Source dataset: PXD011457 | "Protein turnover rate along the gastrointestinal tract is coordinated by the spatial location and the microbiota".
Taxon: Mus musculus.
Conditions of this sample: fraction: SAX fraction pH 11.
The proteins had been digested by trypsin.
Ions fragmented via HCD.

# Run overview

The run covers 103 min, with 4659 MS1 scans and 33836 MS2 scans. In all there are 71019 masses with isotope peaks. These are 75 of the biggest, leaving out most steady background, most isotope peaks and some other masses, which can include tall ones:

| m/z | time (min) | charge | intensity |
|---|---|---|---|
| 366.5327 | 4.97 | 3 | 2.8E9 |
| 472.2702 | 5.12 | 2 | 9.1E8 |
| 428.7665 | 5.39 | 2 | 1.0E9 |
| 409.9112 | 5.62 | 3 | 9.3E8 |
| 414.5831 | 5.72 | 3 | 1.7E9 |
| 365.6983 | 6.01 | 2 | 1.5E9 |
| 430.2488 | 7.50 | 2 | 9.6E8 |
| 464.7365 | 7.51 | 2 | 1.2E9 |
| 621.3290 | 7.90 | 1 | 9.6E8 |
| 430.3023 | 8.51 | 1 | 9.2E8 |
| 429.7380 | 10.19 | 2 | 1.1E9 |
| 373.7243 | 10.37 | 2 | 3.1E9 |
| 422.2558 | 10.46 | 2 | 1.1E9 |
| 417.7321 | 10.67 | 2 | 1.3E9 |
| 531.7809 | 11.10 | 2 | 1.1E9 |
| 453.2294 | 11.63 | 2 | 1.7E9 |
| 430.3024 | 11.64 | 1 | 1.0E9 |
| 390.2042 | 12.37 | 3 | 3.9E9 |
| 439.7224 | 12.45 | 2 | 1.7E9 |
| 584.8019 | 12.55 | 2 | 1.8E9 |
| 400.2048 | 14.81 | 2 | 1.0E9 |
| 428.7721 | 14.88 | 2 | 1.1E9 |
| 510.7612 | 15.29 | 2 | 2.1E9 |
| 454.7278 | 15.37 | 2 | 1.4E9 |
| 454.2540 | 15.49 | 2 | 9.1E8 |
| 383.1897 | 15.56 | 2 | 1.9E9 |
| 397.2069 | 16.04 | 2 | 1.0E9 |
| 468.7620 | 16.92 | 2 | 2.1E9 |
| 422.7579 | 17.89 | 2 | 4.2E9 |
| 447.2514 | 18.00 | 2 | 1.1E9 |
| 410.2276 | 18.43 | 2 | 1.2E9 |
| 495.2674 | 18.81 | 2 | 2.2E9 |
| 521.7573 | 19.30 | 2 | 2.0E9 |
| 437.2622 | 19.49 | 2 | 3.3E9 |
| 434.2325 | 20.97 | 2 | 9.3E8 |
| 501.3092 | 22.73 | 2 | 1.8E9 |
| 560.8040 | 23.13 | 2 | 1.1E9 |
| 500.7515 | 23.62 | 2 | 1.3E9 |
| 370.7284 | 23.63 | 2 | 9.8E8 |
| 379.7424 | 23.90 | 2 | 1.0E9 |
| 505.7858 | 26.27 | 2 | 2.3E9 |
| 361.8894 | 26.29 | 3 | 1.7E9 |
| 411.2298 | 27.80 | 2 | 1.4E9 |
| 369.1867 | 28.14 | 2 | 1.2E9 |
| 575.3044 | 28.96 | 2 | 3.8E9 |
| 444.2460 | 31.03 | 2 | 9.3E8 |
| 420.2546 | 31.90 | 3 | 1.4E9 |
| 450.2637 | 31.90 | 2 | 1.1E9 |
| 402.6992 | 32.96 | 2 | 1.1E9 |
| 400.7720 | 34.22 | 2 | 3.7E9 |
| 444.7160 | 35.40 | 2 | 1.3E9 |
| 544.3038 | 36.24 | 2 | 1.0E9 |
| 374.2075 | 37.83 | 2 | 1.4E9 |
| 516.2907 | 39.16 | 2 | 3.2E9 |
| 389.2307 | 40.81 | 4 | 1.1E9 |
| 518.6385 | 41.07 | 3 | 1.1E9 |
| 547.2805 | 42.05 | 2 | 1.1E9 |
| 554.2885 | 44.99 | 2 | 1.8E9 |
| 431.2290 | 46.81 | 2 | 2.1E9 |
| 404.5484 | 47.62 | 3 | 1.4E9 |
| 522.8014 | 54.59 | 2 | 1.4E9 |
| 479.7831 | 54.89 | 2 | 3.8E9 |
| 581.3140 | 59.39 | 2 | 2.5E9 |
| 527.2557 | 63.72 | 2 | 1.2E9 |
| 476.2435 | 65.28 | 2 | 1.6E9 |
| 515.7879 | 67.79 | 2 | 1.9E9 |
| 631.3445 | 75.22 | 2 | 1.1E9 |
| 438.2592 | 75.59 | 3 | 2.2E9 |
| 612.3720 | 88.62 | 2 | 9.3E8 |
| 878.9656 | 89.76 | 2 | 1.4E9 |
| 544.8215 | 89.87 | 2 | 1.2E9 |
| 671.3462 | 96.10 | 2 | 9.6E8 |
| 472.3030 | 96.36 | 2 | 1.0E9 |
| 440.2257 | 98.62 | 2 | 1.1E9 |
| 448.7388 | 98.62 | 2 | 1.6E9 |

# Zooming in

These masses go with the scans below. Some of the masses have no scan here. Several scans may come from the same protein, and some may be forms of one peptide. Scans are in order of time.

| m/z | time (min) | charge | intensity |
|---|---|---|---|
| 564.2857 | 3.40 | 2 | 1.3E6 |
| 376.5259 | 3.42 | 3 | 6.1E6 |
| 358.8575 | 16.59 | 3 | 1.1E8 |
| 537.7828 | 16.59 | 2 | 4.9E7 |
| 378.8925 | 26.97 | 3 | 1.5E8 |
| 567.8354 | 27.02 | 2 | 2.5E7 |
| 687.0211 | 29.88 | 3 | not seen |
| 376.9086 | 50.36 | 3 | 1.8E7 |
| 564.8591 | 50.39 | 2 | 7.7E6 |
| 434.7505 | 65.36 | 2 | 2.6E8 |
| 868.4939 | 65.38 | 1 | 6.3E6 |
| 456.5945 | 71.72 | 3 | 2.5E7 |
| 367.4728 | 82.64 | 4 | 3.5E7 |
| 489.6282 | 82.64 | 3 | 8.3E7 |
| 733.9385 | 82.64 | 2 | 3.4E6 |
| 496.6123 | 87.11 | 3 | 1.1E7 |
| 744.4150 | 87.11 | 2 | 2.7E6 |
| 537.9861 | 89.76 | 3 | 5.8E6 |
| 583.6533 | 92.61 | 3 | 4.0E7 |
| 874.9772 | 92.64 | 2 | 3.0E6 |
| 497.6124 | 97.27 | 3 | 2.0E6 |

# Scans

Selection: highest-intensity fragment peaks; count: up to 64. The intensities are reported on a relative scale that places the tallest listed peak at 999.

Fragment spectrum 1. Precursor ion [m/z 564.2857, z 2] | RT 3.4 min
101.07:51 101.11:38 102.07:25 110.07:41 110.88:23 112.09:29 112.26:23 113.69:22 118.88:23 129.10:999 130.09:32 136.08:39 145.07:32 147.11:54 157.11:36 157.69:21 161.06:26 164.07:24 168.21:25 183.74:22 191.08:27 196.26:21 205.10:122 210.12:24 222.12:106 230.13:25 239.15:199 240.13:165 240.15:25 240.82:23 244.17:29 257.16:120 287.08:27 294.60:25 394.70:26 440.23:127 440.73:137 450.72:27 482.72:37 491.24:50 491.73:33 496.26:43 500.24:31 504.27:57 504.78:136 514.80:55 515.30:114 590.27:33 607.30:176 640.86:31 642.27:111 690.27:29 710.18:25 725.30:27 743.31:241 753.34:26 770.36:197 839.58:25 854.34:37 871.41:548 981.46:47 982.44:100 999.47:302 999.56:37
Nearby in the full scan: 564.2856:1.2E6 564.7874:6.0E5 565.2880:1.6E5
First choice: KQTYGSC[+57.0215]RK (confident)
Source protein: Serine beta-lactamase-like protein LACTB, mitochondrial (Lactb, Q9EP89)
Peak identities:
101.07 51 imm. Q
101.11 38 a1
102.07 25 unknown
110.07 41 unknown
110.88 23 unknown
112.09 29 imm. R-NH3
112.26 23 unknown
113.69 22 unknown
118.88 23 unknown
129.10 999 y1-H2O
130.09 32 y1-NH3
136.08 39 imm. Y
145.07 32 unknown
147.11 54 y1
157.11 36 unknown
157.69 21 unknown
161.06 26 unknown
164.07 24 unknown
168.21 25 unknown
183.74 22 unknown
191.08 27 unknown
196.26 21 unknown
205.10 122 unknown
210.12 24 unknown
222.12 106 unknown
230.13 25 unknown
239.15 199 b2-H2O
240.13 165 b2-NH3
240.15 25 unknown
240.82 23 unknown
244.17 29 unknown
257.16 120 b2
287.08 27 unknown
294.60 25 unknown
394.70 26 unknown
440.23 127 unknown
440.73 137 unknown
450.72 27 unknown
482.72 37 b8-NH3²⁺
491.24 50 b8²⁺
491.73 33 y8-NH3²⁺
496.26 43 unknown
500.24 31 y8²⁺
504.27 57 unknown
504.78 136 unknown
514.80 55 unknown
515.30 114 unknown
590.27 33 y5-NH3
607.30 176 y5
640.86 31 unknown
642.27 111 unknown
690.27 29 unknown
710.18 25 unknown
725.30 27 unknown
743.31 241 unknown
753.34 26 y6-NH3
770.36 197 y6
839.58 25 unknown
854.34 37 unknown
871.41 548 y7
981.46 47 b8
982.44 100 y8-NH3
999.47 302 y8
999.56 37 unknown

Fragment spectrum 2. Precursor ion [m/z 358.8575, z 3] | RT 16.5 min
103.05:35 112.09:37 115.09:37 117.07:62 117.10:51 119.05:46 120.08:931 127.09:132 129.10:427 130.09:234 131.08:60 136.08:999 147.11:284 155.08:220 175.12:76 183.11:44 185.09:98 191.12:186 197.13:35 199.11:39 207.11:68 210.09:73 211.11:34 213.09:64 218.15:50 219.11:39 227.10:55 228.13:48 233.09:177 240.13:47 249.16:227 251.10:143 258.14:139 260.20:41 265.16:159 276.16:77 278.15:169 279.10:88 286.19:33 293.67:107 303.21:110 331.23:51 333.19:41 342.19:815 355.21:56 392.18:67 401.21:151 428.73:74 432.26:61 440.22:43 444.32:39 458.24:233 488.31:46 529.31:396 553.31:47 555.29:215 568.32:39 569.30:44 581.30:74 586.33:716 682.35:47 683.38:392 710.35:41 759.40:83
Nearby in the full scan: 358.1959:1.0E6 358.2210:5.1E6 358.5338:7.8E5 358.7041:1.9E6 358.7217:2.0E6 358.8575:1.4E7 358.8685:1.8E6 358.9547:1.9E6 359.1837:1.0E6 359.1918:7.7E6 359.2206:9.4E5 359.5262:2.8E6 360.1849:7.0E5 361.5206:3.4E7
First choice: LYDPGPERK (confident)
Source protein: Beta-1,4 N-acetylgalactosaminyltransferase 2 (B4galnt2, Q09199)
Peak identities:
103.05 35 unknown
112.09 37 imm. R-NH3
115.09 37 unknown
117.07 62 unknown
117.10 51 unknown
119.05 46 unknown
120.08 931 unknown
127.09 132 int. PG-CO
129.10 427 y1-H2O
130.09 234 y1-NH3
131.08 60 unknown
136.08 999 imm. Y
147.11 284 y1
155.08 220 int. PG
175.12 76 unknown
183.11 44 unknown
185.09 98 int. DP-CO
191.12 186 unknown
197.13 35 unknown
199.11 39 int. PE-CO
207.11 68 unknown
210.09 73 unknown
211.11 34 unknown
213.09 64 int. DP
218.15 50 unknown
219.11 39 unknown
227.10 55 int. PE
228.13 48 unknown
233.09 177 unknown
240.13 47 unknown
249.16 227 a2
251.10 143 int. YD-CO
258.14 139 unknown
260.20 41 unknown
265.16 159 y4²⁺
276.16 77 unknown
278.15 169 unknown
279.10 88 int. YD
286.19 33 y2-NH3
293.67 107 y5²⁺
303.21 110 y2
331.23 51 unknown
333.19 41 y6-H2O²⁺
342.19 815 y6²⁺
355.21 56 unknown
392.18 67 b3
401.21 151 unknown
428.73 74 unknown
432.26 61 y3
440.22 43 int. GPER
444.32 39 unknown
458.24 233 unknown
488.31 46 unknown
529.31 396 y4
553.31 47 unknown
555.29 215 unknown
568.32 39 y5-H2O
569.30 44 y5-NH3
581.30 74 unknown
586.33 716 y5
682.35 47 unknown
683.38 392 y6
710.35 41 unknown
759.40 83 unknown

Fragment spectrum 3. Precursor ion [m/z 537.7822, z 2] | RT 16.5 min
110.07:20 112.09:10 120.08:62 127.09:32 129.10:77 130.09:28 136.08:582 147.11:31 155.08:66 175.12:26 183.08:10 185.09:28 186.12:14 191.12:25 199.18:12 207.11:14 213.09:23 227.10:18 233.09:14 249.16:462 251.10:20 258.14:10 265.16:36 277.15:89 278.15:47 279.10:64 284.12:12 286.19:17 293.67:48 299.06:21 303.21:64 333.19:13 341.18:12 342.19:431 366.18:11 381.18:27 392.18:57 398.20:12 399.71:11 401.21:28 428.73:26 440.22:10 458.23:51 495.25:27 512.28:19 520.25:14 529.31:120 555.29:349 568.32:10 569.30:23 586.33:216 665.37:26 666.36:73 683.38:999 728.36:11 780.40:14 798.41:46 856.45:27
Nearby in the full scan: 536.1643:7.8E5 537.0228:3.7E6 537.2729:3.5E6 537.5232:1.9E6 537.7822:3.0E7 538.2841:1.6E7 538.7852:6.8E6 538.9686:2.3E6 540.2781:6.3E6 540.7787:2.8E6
Same neutral mass as scan 2, at another charge and at about the same time. Recurring here: that scan's y1, y2, y4, y4²⁺, y5, y5²⁺, y6 and y6²⁺.
First choice: LYDPGPERK (confident)
Source protein: Beta-1,4 N-acetylgalactosaminyltransferase 2 (B4galnt2, Q09199)
Peak identities:
110.07 20 unknown
112.09 10 imm. R-NH3
120.08 62 unknown
127.09 32 int. PG-CO
129.10 77 y1-H2O
130.09 28 y1-NH3
136.08 582 imm. Y
147.11 31 y1
155.08 66 int. PG
175.12 26 unknown
183.08 10 unknown
185.09 28 int. DP-CO
186.12 14 unknown
191.12 25 unknown
199.18 12 unknown
207.11 14 unknown
213.09 23 int. DP
227.10 18 int. PE
233.09 14 unknown
249.16 462 a2
251.10 20 int. YD-CO
258.14 10 unknown
265.16 36 y4²⁺
277.15 89 b2
278.15 47 unknown
279.10 64 int. YD
284.12 12 int. GPE
286.19 17 y2-NH3
293.67 48 y5²⁺
299.06 21 unknown
303.21 64 y2
333.19 13 y6-H2O²⁺
341.18 12 unknown
342.19 431 y6²⁺
366.18 11 unknown
381.18 27 int. PGPE
392.18 57 b3
398.20 12 unknown
399.71 11 y7²⁺
401.21 28 unknown
428.73 26 unknown
440.22 10 int. GPER
458.23 51 unknown
495.25 27 unknown
512.28 19 y4-NH3
520.25 14 unknown
529.31 120 y4
555.29 349 unknown
568.32 10 y5-H2O
569.30 23 y5-NH3
586.33 216 y5
665.37 26 y6-H2O
666.36 73 y6-NH3
683.38 999 y6
728.36 11 unknown
780.40 14 y7-H2O
798.41 46 y7
856.45 27 unknown

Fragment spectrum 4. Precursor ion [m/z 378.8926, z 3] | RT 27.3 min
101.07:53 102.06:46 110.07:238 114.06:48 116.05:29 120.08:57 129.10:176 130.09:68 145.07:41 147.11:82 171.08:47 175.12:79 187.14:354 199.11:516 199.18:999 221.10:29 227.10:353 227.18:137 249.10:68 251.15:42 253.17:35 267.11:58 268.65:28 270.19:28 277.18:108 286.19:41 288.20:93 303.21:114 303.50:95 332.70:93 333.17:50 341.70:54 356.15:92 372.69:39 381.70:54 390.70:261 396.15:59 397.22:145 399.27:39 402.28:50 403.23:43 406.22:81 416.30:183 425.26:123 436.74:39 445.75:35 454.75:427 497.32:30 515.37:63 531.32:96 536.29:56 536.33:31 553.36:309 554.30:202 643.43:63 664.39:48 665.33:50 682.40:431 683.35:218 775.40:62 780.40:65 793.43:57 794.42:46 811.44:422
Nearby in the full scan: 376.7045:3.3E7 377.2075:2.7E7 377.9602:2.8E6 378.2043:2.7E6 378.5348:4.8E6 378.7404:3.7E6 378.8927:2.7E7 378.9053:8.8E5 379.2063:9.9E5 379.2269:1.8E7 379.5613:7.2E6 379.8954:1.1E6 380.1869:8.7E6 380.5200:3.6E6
First choice: LLPEEHLRK (confident)
Source protein: Beta-1,4 N-acetylgalactosaminyltransferase 2 (B4galnt2, Q09199)
Peak identities:
101.07 53 unknown
102.06 46 imm. E
110.07 238 imm. H
114.06 48 unknown
116.05 29 unknown
120.08 57 unknown
129.10 176 y1-H2O
130.09 68 y1-NH3
145.07 41 unknown
147.11 82 y1
171.08 47 unknown
175.12 79 unknown
187.14 354 unknown
199.11 516 int. PE-CO
199.18 999 a2
221.10 29 unknown
227.10 353 int. PE
227.18 137 b2
249.10 68 int. EH-H2O
251.15 42 int. HL
253.17 35 unknown
267.11 58 int. EH
268.65 28 unknown
270.19 28 int. LR
277.18 108 y4²⁺
286.19 41 y2-NH3
288.20 93 unknown
303.21 114 y2
303.50 95 y7³⁺
332.70 93 y5-H2O²⁺
333.17 50 unknown
341.70 54 y5²⁺
356.15 92 int. PEE
372.69 39 unknown
381.70 54 unknown
390.70 261 unknown
396.15 59 int. EEH
397.22 145 y6-H2O²⁺
399.27 39 y3-NH3
402.28 50 unknown
403.23 43 unknown
406.22 81 y6²⁺
416.30 183 y3
425.26 123 unknown
436.74 39 unknown
445.75 35 y7-H2O²⁺
454.75 427 y7²⁺
497.32 30 unknown
515.37 63 unknown
531.32 96 unknown
536.29 56 int. EHLR
536.33 31 y4-NH3
553.36 309 y4
554.30 202 unknown
643.43 63 unknown
664.39 48 y5-H2O
665.33 50 unknown
682.40 431 y5
683.35 218 unknown
775.40 62 unknown
780.40 65 unknown
793.43 57 y6-H2O
794.42 46 y6-NH3
811.44 422 y6

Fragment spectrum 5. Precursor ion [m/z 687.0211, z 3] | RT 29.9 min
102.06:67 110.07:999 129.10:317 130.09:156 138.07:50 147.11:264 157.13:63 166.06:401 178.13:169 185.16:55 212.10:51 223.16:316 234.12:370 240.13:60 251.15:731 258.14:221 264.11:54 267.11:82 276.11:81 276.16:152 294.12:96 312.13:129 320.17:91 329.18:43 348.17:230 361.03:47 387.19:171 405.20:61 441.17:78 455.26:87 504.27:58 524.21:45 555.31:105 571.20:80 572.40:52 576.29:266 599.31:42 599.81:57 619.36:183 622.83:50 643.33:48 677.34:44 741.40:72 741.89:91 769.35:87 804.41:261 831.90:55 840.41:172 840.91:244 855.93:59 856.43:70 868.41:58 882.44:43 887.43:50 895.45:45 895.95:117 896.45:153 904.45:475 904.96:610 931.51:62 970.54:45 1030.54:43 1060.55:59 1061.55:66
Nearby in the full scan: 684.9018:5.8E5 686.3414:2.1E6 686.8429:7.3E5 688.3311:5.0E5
First choice: LHPNDEDIHTANERRLK at M+1 (fairly confident)
Source protein: Argininosuccinate lyase (Asl, Q91YI0)
Peak identities:
102.06 67 imm. E
110.07 999 imm. H
129.10 317 y1-H2O
130.09 156 y1-NH3
138.07 50 unknown
147.11 264 y1
157.13 63 unknown
166.06 401 unknown
178.13 169 unknown
185.16 55 unknown
212.10 51 unknown
223.16 316 a2
234.12 370 unknown
240.13 60 unknown
251.15 731 b2
258.14 221 unknown
264.11 54 unknown
267.11 82 unknown
276.11 81 unknown
276.16 152 unknown
294.12 96 unknown
312.13 129 unknown
320.17 91 unknown
329.18 43 unknown
348.17 230 unknown
361.03 47 unknown
387.19 171 unknown
405.20 61 unknown
441.17 78 unknown
455.26 87 unknown
504.27 58 unknown
524.21 45 unknown
555.31 105 unknown
571.20 80 int. PNDED
572.40 52 y4
576.29 266 unknown
599.31 42 unknown
599.81 57 unknown
619.36 183 y10²⁺
622.83 50 unknown
643.33 48 unknown
677.34 44 unknown
741.40 72 y12²⁺
741.89 91 y12²⁺ 13C
769.35 87 unknown
804.41 261 unknown
831.90 55 unknown
840.41 172 unknown
840.91 244 unknown
855.93 59 y14²⁺
856.43 70 y14²⁺ 13C
868.41 58 unknown
882.44 43 unknown
887.43 50 unknown
895.45 45 y15-H2O²⁺
895.95 117 y15-NH3²⁺
896.45 153 y15-NH3²⁺ 13C
904.45 475 y15²⁺
904.96 610 y15²⁺ 13C
931.51 62 unknown
970.54 45 y8-NH3
1030.54 43 unknown
1060.55 59 unknown
1061.55 66 unknown

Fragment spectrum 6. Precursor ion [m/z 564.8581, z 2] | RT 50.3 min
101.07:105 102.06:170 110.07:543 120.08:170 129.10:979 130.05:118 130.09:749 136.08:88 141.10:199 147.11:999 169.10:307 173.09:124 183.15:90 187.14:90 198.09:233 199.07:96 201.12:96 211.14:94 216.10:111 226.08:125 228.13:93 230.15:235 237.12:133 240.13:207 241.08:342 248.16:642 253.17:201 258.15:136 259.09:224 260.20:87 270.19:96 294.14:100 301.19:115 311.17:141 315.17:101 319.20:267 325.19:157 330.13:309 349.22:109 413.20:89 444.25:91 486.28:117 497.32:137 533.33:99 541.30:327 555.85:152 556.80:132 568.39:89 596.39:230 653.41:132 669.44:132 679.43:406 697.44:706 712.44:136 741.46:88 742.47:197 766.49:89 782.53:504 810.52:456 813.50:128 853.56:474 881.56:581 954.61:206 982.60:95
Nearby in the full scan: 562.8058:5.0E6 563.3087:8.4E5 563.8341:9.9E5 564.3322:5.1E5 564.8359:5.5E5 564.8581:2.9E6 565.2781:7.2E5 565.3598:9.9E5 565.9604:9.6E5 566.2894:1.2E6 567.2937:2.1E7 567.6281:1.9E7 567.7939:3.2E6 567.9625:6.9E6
First choice: IRNLVTIATK (confident)
Source protein: Beta-1,4 N-acetylgalactosaminyltransferase 2 (B4galnt2, Q09199)
Peak identities:
101.07 105 unknown
102.06 170 unknown
110.07 543 unknown
120.08 170 unknown
129.10 979 y1-H2O
130.05 118 unknown
130.09 749 y1-NH3
136.08 88 unknown
141.10 199 unknown
147.11 999 y1
169.10 307 unknown
173.09 124 int. AT
183.15 90 unknown
187.14 90 unknown
198.09 233 unknown
199.07 96 unknown
201.12 96 int. VT
211.14 94 unknown
216.10 111 unknown
226.08 125 unknown
228.13 93 int. NL
230.15 235 y2-H2O
237.12 133 unknown
240.13 207 unknown
241.08 342 unknown
248.16 642 y2
253.17 201 b2-NH3
258.15 136 unknown
259.09 224 unknown
260.20 87 unknown
270.19 96 b2
294.14 100 unknown
301.19 115 y3-H2O
311.17 141 unknown
315.17 101 unknown
319.20 267 y3
325.19 157 unknown
330.13 309 unknown
349.22 109 b6²⁺
413.20 89 unknown
444.25 91 unknown
486.28 117 unknown
497.32 137 b4
533.33 99 y5
541.30 327 unknown
555.85 152 prec-H2O²⁺
556.80 132 unknown
568.39 89 a5
596.39 230 b5
653.41 132 unknown
669.44 132 a6
679.43 406 b6-H2O
697.44 706 b6
712.44 136 unknown
741.46 88 unknown
742.47 197 unknown
766.49 89 unknown
782.53 504 a7
810.52 456 b7
813.50 128 unknown
853.56 474 a8
881.56 581 b8
954.61 206 a9
982.60 95 b9

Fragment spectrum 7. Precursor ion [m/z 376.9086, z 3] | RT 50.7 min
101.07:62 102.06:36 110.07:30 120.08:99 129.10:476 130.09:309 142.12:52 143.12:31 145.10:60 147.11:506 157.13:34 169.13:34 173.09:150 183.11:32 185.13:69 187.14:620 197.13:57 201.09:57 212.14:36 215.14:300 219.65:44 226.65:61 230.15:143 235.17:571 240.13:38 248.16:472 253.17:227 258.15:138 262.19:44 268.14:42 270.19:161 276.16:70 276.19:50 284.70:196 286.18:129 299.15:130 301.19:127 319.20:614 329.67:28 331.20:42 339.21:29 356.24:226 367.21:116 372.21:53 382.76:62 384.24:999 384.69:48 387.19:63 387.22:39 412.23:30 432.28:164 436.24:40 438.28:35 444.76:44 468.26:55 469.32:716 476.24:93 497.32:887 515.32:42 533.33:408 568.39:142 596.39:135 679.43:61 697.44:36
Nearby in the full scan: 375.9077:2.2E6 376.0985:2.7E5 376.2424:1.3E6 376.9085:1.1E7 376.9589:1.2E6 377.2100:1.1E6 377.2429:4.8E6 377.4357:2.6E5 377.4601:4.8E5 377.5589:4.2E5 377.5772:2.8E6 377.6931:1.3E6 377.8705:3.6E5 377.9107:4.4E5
The same neutral mass as scan 6, at another charge and at about the same time. Shared peaks include scan 6's b2, b4, b5, b6, y1, y2, y3 and y5.
First choice: IRNLVTIATK (confident)
Source protein: Beta-1,4 N-acetylgalactosaminyltransferase 2 (B4galnt2, Q09199)
Peak identities:
101.07 62 unknown
102.06 36 unknown
110.07 30 unknown
120.08 99 unknown
129.10 476 y1-H2O
130.09 309 y1-NH3
142.12 52 unknown
143.12 31 unknown
145.10 60 int. AT-CO
147.11 506 y1
157.13 34 int. IA-CO
169.13 34 unknown
173.09 150 int. AT
183.11 32 unknown
185.13 69 int. IA
187.14 620 int. TI-CO
197.13 57 int. TI-H2O
201.09 57 unknown
212.14 36 unknown
215.14 300 int. TI
219.65 44 unknown
226.65 61 unknown
230.15 143 y2-H2O
235.17 571 unknown
240.13 38 unknown
248.16 472 y2
253.17 227 b2-NH3
258.15 138 unknown
262.19 44 unknown
268.14 42 unknown
270.19 161 b2
276.16 70 unknown
276.19 50 unknown
284.70 196 unknown
286.18 129 int. TIA
299.15 130 unknown
301.19 127 y3-H2O
319.20 614 y3
329.67 28 unknown
331.20 42 unknown
339.21 29 y9³⁺
356.24 226 a3
367.21 116 b3-NH3
372.21 53 unknown
382.76 62 unknown
384.24 999 b3
384.69 48 unknown
387.19 63 unknown
387.22 39 int. TIAT
412.23 30 unknown
432.28 164 y4
436.24 40 unknown
438.28 35 unknown
444.76 44 unknown
468.26 55 unknown
469.32 716 a4
476.24 93 unknown
497.32 887 b4
515.32 42 y5-H2O
533.33 408 y5
568.39 142 a5
596.39 135 b5
679.43 61 b6-H2O
697.44 36 b6

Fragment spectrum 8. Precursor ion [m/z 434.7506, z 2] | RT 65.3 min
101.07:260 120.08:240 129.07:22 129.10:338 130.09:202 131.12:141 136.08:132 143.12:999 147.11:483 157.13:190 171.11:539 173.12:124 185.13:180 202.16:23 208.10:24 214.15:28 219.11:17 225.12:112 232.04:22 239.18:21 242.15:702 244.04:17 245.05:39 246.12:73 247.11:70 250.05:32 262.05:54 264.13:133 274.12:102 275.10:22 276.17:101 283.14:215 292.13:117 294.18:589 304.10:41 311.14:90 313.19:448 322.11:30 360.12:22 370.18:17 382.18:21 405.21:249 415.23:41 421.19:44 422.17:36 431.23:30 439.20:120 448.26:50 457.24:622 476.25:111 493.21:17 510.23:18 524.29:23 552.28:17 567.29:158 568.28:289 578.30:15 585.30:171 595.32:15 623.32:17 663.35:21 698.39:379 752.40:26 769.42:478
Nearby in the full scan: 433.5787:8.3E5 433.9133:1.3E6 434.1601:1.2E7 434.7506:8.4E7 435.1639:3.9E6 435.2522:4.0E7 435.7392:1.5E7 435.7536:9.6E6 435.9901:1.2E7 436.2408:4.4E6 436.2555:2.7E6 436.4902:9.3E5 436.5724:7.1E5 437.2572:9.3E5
First choice: VALQYFK (confident)
Source protein: Beta-1,4 N-acetylgalactosaminyltransferase 2 (B4galnt2, Q09199)
Peak identities:
101.07 260 imm. Q
120.08 240 imm. F
129.07 22 unknown
129.10 338 y1-H2O
130.09 202 y1-NH3
131.12 141 unknown
136.08 132 imm. Y
143.12 999 a2
147.11 483 y1
157.13 190 int. AL-CO
171.11 539 b2
173.12 124 unknown
185.13 180 int. AL
202.16 23 unknown
208.10 24 unknown
214.15 28 int. LQ-CO
219.11 17 unknown
225.12 112 unknown
232.04 22 unknown
239.18 21 unknown
242.15 702 int. LQ
244.04 17 unknown
245.05 39 unknown
246.12 73 unknown
247.11 70 unknown
250.05 32 unknown
262.05 54 unknown
264.13 133 int. QY-CO
274.12 102 unknown
275.10 22 unknown
276.17 101 y2-H2O
283.14 215 int. YF-CO
292.13 117 int. QY
294.18 589 y2
304.10 41 unknown
311.14 90 int. YF
313.19 448 int. ALQ
322.11 30 unknown
360.12 22 unknown
370.18 17 unknown
382.18 21 unknown
405.21 249 int. LQY
415.23 41 unknown
421.19 44 unknown
422.17 36 unknown
431.23 30 unknown
439.20 120 int. QYF
448.26 50 unknown
457.24 622 y3
476.25 111 int. ALQY
493.21 17 unknown
510.23 18 unknown
524.29 23 unknown
552.28 17 int. LQYF
567.29 158 y4-H2O
568.28 289 y4-NH3
578.30 15 unknown
585.30 171 y4
595.32 15 unknown
623.32 17 unknown
663.35 21 unknown
698.39 379 y5
752.40 26 y6-NH3
769.42 478 y6

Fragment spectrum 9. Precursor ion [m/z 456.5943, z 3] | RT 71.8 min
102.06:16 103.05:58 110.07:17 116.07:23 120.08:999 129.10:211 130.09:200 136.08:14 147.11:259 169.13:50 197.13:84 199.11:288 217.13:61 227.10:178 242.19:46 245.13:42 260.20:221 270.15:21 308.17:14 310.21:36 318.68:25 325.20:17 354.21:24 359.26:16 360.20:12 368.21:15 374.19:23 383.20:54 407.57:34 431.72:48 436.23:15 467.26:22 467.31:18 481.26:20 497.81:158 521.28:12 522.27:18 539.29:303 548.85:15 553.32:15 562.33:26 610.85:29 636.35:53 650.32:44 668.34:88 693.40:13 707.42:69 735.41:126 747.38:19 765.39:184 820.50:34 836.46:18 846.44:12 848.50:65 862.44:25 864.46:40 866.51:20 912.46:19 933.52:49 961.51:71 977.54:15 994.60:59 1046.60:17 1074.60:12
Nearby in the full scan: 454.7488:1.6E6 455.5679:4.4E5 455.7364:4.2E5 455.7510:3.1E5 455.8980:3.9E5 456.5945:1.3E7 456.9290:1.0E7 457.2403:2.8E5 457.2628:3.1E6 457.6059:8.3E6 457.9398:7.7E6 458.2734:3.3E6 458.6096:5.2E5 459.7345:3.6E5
First choice: FPEPARVDPVLK (confident)
Source protein: Beta-1,4 N-acetylgalactosaminyltransferase 2 (B4galnt2, Q09199)
Peak identities:
102.06 16 imm. E
103.05 58 unknown
110.07 17 unknown
116.07 23 unknown
120.08 999 imm. F
129.10 211 y1-H2O
130.09 200 y1-NH3
136.08 14 unknown
147.11 259 y1
169.13 50 int. PV-CO
197.13 84 int. PV
199.11 288 int. PE-CO
217.13 61 a2
227.10 178 int. PE
242.19 46 y2-H2O
245.13 42 b2
260.20 221 y2
270.15 21 unknown
308.17 14 unknown
310.21 36 int. PVL
318.68 25 unknown
325.20 17 int. PAR
354.21 24 unknown
359.26 16 y3
360.20 12 unknown
368.21 15 unknown
374.19 23 unknown
383.20 54 unknown
407.57 34 y11³⁺
431.72 48 unknown
436.23 15 unknown
467.26 22 unknown
467.31 18 unknown
481.26 20 unknown
497.81 158 y9²⁺
521.28 12 unknown
522.27 18 unknown
539.29 303 int. PARVD
548.85 15 unknown
553.32 15 y10-H2O²⁺
562.33 26 y10²⁺
610.85 29 y11²⁺
636.35 53 int. PARVDP
650.32 44 unknown
668.34 88 unknown
693.40 13 unknown
707.42 69 unknown
735.41 126 unknown
747.38 19 unknown
765.39 184 unknown
820.50 34 unknown
836.46 18 unknown
846.44 12 unknown
848.50 65 unknown
862.44 25 unknown
864.46 40 unknown
866.51 20 unknown
912.46 19 b8
933.52 49 unknown
961.51 71 unknown
977.54 15 unknown
994.60 59 y9
1046.60 17 unknown
1074.60 12 unknown

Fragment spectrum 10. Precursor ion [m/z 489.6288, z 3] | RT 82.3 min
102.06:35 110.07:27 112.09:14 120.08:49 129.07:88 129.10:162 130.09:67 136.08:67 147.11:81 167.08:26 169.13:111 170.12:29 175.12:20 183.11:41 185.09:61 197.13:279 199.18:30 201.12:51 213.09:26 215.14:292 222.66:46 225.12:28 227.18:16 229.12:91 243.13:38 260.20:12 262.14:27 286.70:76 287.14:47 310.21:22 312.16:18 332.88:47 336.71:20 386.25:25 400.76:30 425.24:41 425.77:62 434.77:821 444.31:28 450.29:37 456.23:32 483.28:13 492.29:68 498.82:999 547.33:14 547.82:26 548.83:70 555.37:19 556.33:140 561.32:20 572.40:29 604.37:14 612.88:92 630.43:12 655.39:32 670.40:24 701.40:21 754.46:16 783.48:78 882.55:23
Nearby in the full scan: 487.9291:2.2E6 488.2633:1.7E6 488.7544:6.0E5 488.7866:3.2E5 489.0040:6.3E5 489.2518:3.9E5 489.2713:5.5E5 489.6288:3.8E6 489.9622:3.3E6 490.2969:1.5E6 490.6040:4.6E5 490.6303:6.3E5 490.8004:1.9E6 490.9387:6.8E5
First choice: EIIDPVLDRIRK (confident)
Source protein: Tubulin alpha-4A chain (Tuba4a, P68368)
Peak identities:
102.06 35 a1
110.07 27 unknown
112.09 14 imm. R-NH3
120.08 49 unknown
129.07 88 unknown
129.10 162 y1-H2O
130.09 67 y1-NH3
136.08 67 unknown
147.11 81 y1
167.08 26 unknown
169.13 111 int. PV-CO
170.12 29 unknown
175.12 20 unknown
183.11 41 unknown
185.09 61 int. DP-CO
197.13 279 int. PV
199.18 30 int. II-CO
201.12 51 int. ID-CO
213.09 26 int. DP
215.14 292 a2
222.66 46 unknown
225.12 28 b2-H2O
227.18 16 int. II
229.12 91 int. ID
243.13 38 b2
260.20 12 unknown
262.14 27 unknown
286.70 76 y4²⁺
287.14 47 unknown
310.21 22 int. PVL
312.16 18 int. DPV
332.88 47 unknown
336.71 20 unknown
386.25 25 unknown
400.76 30 y6²⁺
425.24 41 int. IDPV
425.77 62 unknown
434.77 821 unknown
444.31 28 unknown
450.29 37 y7²⁺
456.23 32 unknown
483.28 13 unknown
492.29 68 unknown
498.82 999 y8²⁺
547.33 14 y9-H2O²⁺
547.82 26 y9-NH3²⁺
548.83 70 unknown
555.37 19 y4-NH3
556.33 140 y9²⁺
561.32 20 unknown
572.40 29 y4
604.37 14 y10-NH3²⁺
612.88 92 y10²⁺
630.43 12 unknown
655.39 32 unknown
670.40 24 y5-NH3
701.40 21 unknown
754.46 16 unknown
783.48 78 y6-NH3
882.55 23 y7-NH3

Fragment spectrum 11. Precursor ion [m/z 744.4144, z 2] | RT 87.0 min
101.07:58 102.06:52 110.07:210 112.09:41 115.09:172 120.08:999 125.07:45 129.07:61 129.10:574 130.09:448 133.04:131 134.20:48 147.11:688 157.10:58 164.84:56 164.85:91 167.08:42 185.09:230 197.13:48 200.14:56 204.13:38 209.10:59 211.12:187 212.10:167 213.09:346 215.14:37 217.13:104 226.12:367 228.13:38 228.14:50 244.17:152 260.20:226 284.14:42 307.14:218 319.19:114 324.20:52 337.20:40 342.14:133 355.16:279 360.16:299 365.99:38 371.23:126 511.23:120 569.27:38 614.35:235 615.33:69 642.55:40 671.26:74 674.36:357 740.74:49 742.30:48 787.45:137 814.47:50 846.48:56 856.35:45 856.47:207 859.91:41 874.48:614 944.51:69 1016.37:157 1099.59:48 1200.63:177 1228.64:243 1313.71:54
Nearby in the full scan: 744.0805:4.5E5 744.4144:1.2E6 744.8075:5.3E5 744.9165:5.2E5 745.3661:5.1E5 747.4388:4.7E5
First choice: ARIFADLSPQEIK (confident)
Source protein: Diamine oxidase [copper-containing] (Aoc1, Q8JZQ5)
Peak identities:
101.07 58 imm. Q
102.06 52 imm. E
110.07 210 unknown
112.09 41 imm. R-NH3
115.09 172 unknown
120.08 999 imm. F
125.07 45 unknown
129.07 61 unknown
129.10 574 y1-H2O
130.09 448 y1-NH3
133.04 131 unknown
134.20 48 unknown
147.11 688 y1
157.10 58 int. SP-CO
164.84 56 unknown
164.85 91 unknown
167.08 42 int. SP-H2O
185.09 230 int. SP
197.13 48 unknown
200.14 56 unknown
204.13 38 unknown
209.10 59 unknown
211.12 187 b2-NH3
212.10 167 unknown
213.09 346 unknown
215.14 37 unknown
217.13 104 unknown
226.12 367 int. PQ
228.13 38 unknown
228.14 50 b2
244.17 152 unknown
260.20 226 y2
284.14 42 unknown
307.14 218 unknown
319.19 114 unknown
324.20 52 b3-NH3
337.20 40 unknown
342.14 133 unknown
355.16 279 int. PQE
360.16 299 unknown
365.99 38 unknown
371.23 126 y3-H2O
511.23 120 unknown
569.27 38 unknown
614.35 235 y5
615.33 69 unknown
642.55 40 unknown
671.26 74 unknown
674.36 357 b6
740.74 49 unknown
742.30 48 unknown
787.45 137 b7
814.47 50 y7
846.48 56 unknown
856.35 45 unknown
856.47 207 b8-H2O
859.91 41 unknown
874.48 614 b8
944.51 69 unknown
1016.37 157 unknown
1099.59 48 b10
1200.63 177 a11
1228.64 243 b11
1313.71 54 unknown

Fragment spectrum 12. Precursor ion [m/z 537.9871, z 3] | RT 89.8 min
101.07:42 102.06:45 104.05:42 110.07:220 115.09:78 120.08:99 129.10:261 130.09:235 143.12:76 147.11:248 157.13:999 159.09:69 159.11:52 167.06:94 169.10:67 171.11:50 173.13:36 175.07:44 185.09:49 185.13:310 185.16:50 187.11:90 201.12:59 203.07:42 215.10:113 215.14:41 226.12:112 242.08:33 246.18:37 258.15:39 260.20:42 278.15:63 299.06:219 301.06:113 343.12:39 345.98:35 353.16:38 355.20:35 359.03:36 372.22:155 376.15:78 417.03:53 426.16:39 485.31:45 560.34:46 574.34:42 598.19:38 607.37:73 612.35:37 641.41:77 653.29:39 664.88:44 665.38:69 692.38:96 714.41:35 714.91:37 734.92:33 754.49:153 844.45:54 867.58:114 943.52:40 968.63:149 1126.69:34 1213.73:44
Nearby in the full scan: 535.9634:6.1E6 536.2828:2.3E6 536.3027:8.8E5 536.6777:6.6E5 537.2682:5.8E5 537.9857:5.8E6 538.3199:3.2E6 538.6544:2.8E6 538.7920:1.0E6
First choice: AIVDSGTTLLRLPQK (confident)
Source protein: Beta-secretase 2 (Bace2, Q9JL18)
Peak identities:
101.07 42 imm. Q
102.06 45 unknown
104.05 42 unknown
110.07 220 unknown
115.09 78 unknown
120.08 99 unknown
129.10 261 y1-H2O
130.09 235 y1-NH3
143.12 76 unknown
147.11 248 y1
157.13 999 a2
159.09 69 unknown
159.11 52 unknown
167.06 94 unknown
169.10 67 unknown
171.11 50 unknown
173.13 36 unknown
175.07 44 int. DS-CO
185.09 49 unknown
185.13 310 b2
185.16 50 unknown
187.11 90 int. VD-CO
201.12 59 unknown
203.07 42 int. DS
215.10 113 int. VD
215.14 41 int. TL
226.12 112 int. PQ
242.08 33 unknown
246.18 37 unknown
258.15 39 y2-NH3
260.20 42 unknown
278.15 63 unknown
299.06 219 unknown
301.06 113 unknown
343.12 39 unknown
345.98 35 unknown
353.16 38 unknown
355.20 35 y3-NH3
359.03 36 unknown
372.22 155 y3
376.15 78 unknown
417.03 53 unknown
426.16 39 unknown
485.31 45 y4
560.34 46 unknown
574.34 42 unknown
598.19 38 unknown
607.37 73 y11²⁺
612.35 37 b12-NH3²⁺
641.41 77 y5
653.29 39 unknown
664.88 44 y12²⁺
665.38 69 y12²⁺ 13C
692.38 96 unknown
714.41 35 y13²⁺
714.91 37 y13²⁺ 13C
734.92 33 unknown
754.49 153 y6
844.45 54 unknown
867.58 114 y7
943.52 40 unknown
968.63 149 y8
1126.69 34 y10
1213.73 44 y11

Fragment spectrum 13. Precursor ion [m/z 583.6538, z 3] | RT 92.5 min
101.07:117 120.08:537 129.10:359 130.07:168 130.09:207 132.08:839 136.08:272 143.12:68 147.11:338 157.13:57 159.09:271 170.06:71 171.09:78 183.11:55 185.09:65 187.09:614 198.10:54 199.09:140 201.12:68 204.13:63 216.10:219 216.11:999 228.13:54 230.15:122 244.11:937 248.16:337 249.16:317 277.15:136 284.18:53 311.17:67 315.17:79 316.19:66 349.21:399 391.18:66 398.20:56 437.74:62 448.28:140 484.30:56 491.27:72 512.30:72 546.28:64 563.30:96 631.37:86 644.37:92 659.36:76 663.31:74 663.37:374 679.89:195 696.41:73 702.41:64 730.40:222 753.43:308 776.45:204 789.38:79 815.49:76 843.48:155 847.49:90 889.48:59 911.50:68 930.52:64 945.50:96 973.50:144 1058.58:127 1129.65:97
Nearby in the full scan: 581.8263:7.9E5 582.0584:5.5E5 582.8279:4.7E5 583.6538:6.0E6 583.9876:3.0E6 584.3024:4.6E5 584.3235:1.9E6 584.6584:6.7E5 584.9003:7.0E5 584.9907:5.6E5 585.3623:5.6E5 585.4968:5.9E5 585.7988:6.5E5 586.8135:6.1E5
First choice: GWFAGRNLAISQVTTK (confident)
Source protein: Beta-1,4 N-acetylgalactosaminyltransferase 2 (B4galnt2, Q09199)
Peak identities:
101.07 117 imm. Q
120.08 537 imm. F
129.10 359 y1-H2O
130.07 168 unknown
130.09 207 y1-NH3
132.08 839 unknown
136.08 272 unknown
143.12 68 unknown
147.11 338 y1
157.13 57 unknown
159.09 271 imm. W
170.06 71 unknown
171.09 78 unknown
183.11 55 int. IS-H2O
185.09 65 unknown
187.09 614 unknown
198.10 54 unknown
199.09 140 unknown
201.12 68 int. IS
204.13 63 unknown
216.10 219 int. SQ
216.11 999 a2
228.13 54 int. NL
230.15 122 y2-H2O
244.11 937 b2
248.16 337 y2
249.16 317 unknown
277.15 136 unknown
284.18 53 unknown
311.17 67 unknown
315.17 79 int. SQV
316.19 66 unknown
349.21 399 y3
391.18 66 b3
398.20 56 unknown
437.74 62 unknown
448.28 140 y4
484.30 56 unknown
491.27 72 unknown
512.30 72 unknown
546.28 64 unknown
563.30 96 unknown
631.37 86 unknown
644.37 92 y12²⁺
659.36 76 unknown
663.31 74 unknown
663.37 374 y6
679.89 195 y13²⁺
696.41 73 unknown
702.41 64 unknown
730.40 222 unknown
753.43 308 y14²⁺
776.45 204 y7
789.38 79 b7
815.49 76 unknown
843.48 155 unknown
847.49 90 y8
889.48 59 unknown
911.50 68 unknown
930.52 64 unknown
945.50 96 a9
973.50 144 b9
1058.58 127 unknown
1129.65 97 unknown

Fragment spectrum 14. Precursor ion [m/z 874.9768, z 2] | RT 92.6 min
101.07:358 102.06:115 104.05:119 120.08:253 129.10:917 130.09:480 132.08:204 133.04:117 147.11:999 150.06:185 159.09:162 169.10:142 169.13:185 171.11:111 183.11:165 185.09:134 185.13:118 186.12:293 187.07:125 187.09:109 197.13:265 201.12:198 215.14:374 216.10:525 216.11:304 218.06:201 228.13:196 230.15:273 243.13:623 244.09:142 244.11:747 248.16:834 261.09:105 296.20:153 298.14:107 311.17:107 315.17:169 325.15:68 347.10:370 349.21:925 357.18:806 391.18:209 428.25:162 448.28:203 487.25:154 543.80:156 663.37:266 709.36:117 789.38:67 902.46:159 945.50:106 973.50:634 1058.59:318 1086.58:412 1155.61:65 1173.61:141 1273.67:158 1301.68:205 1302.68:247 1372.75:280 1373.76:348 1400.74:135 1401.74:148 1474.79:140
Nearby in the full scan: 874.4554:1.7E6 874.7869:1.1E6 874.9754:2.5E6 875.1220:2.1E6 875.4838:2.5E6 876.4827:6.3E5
The same neutral mass as scan 13, in a different charge state and at about the same time. Shared peaks include scan 13's b3, b7, b9, y1, y2, y3, y4 and y6.
First choice: GWFAGRNLAISQVTTK (confident)
Source protein: Beta-1,4 N-acetylgalactosaminyltransferase 2 (B4galnt2, Q09199)
Peak identities:
101.07 358 imm. Q
102.06 115 unknown
104.05 119 unknown
120.08 253 imm. F
129.10 917 y1-H2O
130.09 480 y1-NH3
132.08 204 unknown
133.04 117 unknown
147.11 999 y1
150.06 185 unknown
159.09 162 imm. W
169.10 142 unknown
169.13 185 unknown
171.11 111 unknown
183.11 165 int. IS-H2O
185.09 134 unknown
185.13 118 int. LA
186.12 293 unknown
187.07 125 unknown
187.09 109 unknown
197.13 265 unknown
201.12 198 int. IS
215.14 374 unknown
216.10 525 int. SQ
216.11 304 a2
218.06 201 unknown
228.13 196 int. NL
230.15 273 y2-H2O
243.13 623 unknown
244.09 142 unknown
244.11 747 b2
248.16 834 y2
261.09 105 unknown
296.20 153 unknown
298.14 107 unknown
311.17 107 unknown
315.17 169 int. SQV
325.15 68 unknown
347.10 370 unknown
349.21 925 y3
357.18 806 unknown
391.18 209 b3
428.25 162 int. ISQV
448.28 203 y4
487.25 154 b9²⁺
543.80 156 b10²⁺
663.37 266 y6
709.36 117 unknown
789.38 67 b7
902.46 159 b8
945.50 106 a9
973.50 634 b9
1058.59 318 a10
1086.58 412 b10
1155.61 65 b11-H2O
1173.61 141 b11
1273.67 158 a12
1301.68 205 b12
1302.68 247 b12 13C
1372.75 280 a13
1373.76 348 a13 13C
1400.74 135 b13
1401.74 148 b13 13C
1474.79 140 unknown

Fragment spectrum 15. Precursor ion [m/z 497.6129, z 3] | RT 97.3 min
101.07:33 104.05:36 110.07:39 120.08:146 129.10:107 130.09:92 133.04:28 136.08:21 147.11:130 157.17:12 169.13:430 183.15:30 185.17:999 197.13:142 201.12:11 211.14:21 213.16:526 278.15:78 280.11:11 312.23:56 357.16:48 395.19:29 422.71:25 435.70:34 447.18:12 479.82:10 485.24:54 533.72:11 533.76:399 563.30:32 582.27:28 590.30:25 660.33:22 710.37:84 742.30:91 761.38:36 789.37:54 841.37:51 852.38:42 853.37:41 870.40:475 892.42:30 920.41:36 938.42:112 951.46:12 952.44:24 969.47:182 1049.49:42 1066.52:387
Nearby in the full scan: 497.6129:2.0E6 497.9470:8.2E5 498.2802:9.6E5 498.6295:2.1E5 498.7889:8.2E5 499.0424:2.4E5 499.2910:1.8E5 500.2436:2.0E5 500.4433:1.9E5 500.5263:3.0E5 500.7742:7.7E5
First choice: VLVIPVC[+57.0215]FREMK (confident)
Source protein: Leucine-rich repeat and calponin homology domain-containing protein 1 (Lrch1, P62046)
Peak identities:
101.07 33 unknown
104.05 36 imm. M
110.07 39 unknown
120.08 146 imm. F
129.10 107 y1-H2O
130.09 92 y1-NH3
133.04 28 imm. C(cam)
136.08 21 unknown
147.11 130 y1
157.17 12 unknown
169.13 430 int. PV-CO
183.15 30 int. IP-CO
185.17 999 a2
197.13 142 int. PV
201.12 11 unknown
211.14 21 int. IP
213.16 526 b2
278.15 78 y2
280.11 11 unknown
312.23 56 b3
357.16 48 int. PVC[+57.0215]
395.19 29 unknown
422.71 25 unknown
435.70 34 y6²⁺
447.18 12 unknown
479.82 10 unknown
485.24 54 y7²⁺
533.72 11 unknown
533.76 399 y8²⁺
563.30 32 y4
582.27 28 unknown
590.30 25 y9²⁺
660.33 22 int. PVC[+57.0215]FR
710.37 84 y5
742.30 91 unknown
761.38 36 unknown
789.37 54 int. PVC[+57.0215]FRE
841.37 51 unknown
852.38 42 y6-H2O
853.37 41 y6-NH3
870.40 475 y6
892.42 30 unknown
920.41 36 unknown
938.42 112 unknown
951.46 12 y7-H2O
952.44 24 y7-NH3
969.47 182 y7
1049.49 42 y8-NH3
1066.52 387 y8

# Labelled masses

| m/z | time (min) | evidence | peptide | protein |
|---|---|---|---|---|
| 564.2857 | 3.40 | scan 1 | KQTYGSC[+57.0215]RK | Lactb |
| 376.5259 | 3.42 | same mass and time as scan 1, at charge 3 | KQTYGSC[+57.0215]RK | Lactb |
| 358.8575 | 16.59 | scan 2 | LYDPGPERK | B4galnt2 |
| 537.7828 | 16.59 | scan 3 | LYDPGPERK | B4galnt2 |
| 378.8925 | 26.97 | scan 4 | LLPEEHLRK | B4galnt2 |
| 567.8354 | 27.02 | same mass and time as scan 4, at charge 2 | LLPEEHLRK | B4galnt2 |
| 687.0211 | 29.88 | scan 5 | LHPNDEDIHTANERRLK at M+1 | Asl |
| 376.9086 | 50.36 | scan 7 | IRNLVTIATK | B4galnt2 |
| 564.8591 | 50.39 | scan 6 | IRNLVTIATK | B4galnt2 |
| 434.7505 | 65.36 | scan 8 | VALQYFK | B4galnt2 |
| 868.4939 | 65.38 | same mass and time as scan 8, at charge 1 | VALQYFK | B4galnt2 |
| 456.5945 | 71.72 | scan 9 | FPEPARVDPVLK | B4galnt2 |
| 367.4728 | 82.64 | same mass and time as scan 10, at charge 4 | EIIDPVLDRIRK | Tuba4a |
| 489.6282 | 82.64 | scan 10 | EIIDPVLDRIRK | Tuba4a |
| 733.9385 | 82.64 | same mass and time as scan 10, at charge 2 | EIIDPVLDRIRK | Tuba4a |
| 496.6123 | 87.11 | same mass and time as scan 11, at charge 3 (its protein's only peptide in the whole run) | ARIFADLSPQEIK | Aoc1 (rests on one peptide) |
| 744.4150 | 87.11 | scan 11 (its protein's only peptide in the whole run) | ARIFADLSPQEIK | Aoc1 (rests on one peptide) |
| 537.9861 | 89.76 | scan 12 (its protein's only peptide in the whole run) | AIVDSGTTLLRLPQK | Bace2 (rests on one peptide) |
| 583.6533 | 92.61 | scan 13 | GWFAGRNLAISQVTTK | B4galnt2 |
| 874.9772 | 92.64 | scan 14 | GWFAGRNLAISQVTTK | B4galnt2 |
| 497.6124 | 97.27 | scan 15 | VLVIPVC[+57.0215]FREMK | Lrch1 |

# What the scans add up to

- Scans 2, 3, 4, 6, 7, 8, 9, 13 and 14: 6 peptides of Beta-1,4 N-acetylgalactosaminyltransferase 2 (B4galnt2, Q09199). These scans cover residues 48-68, 254-272, 323-338 and 497-503 of its 510 residues.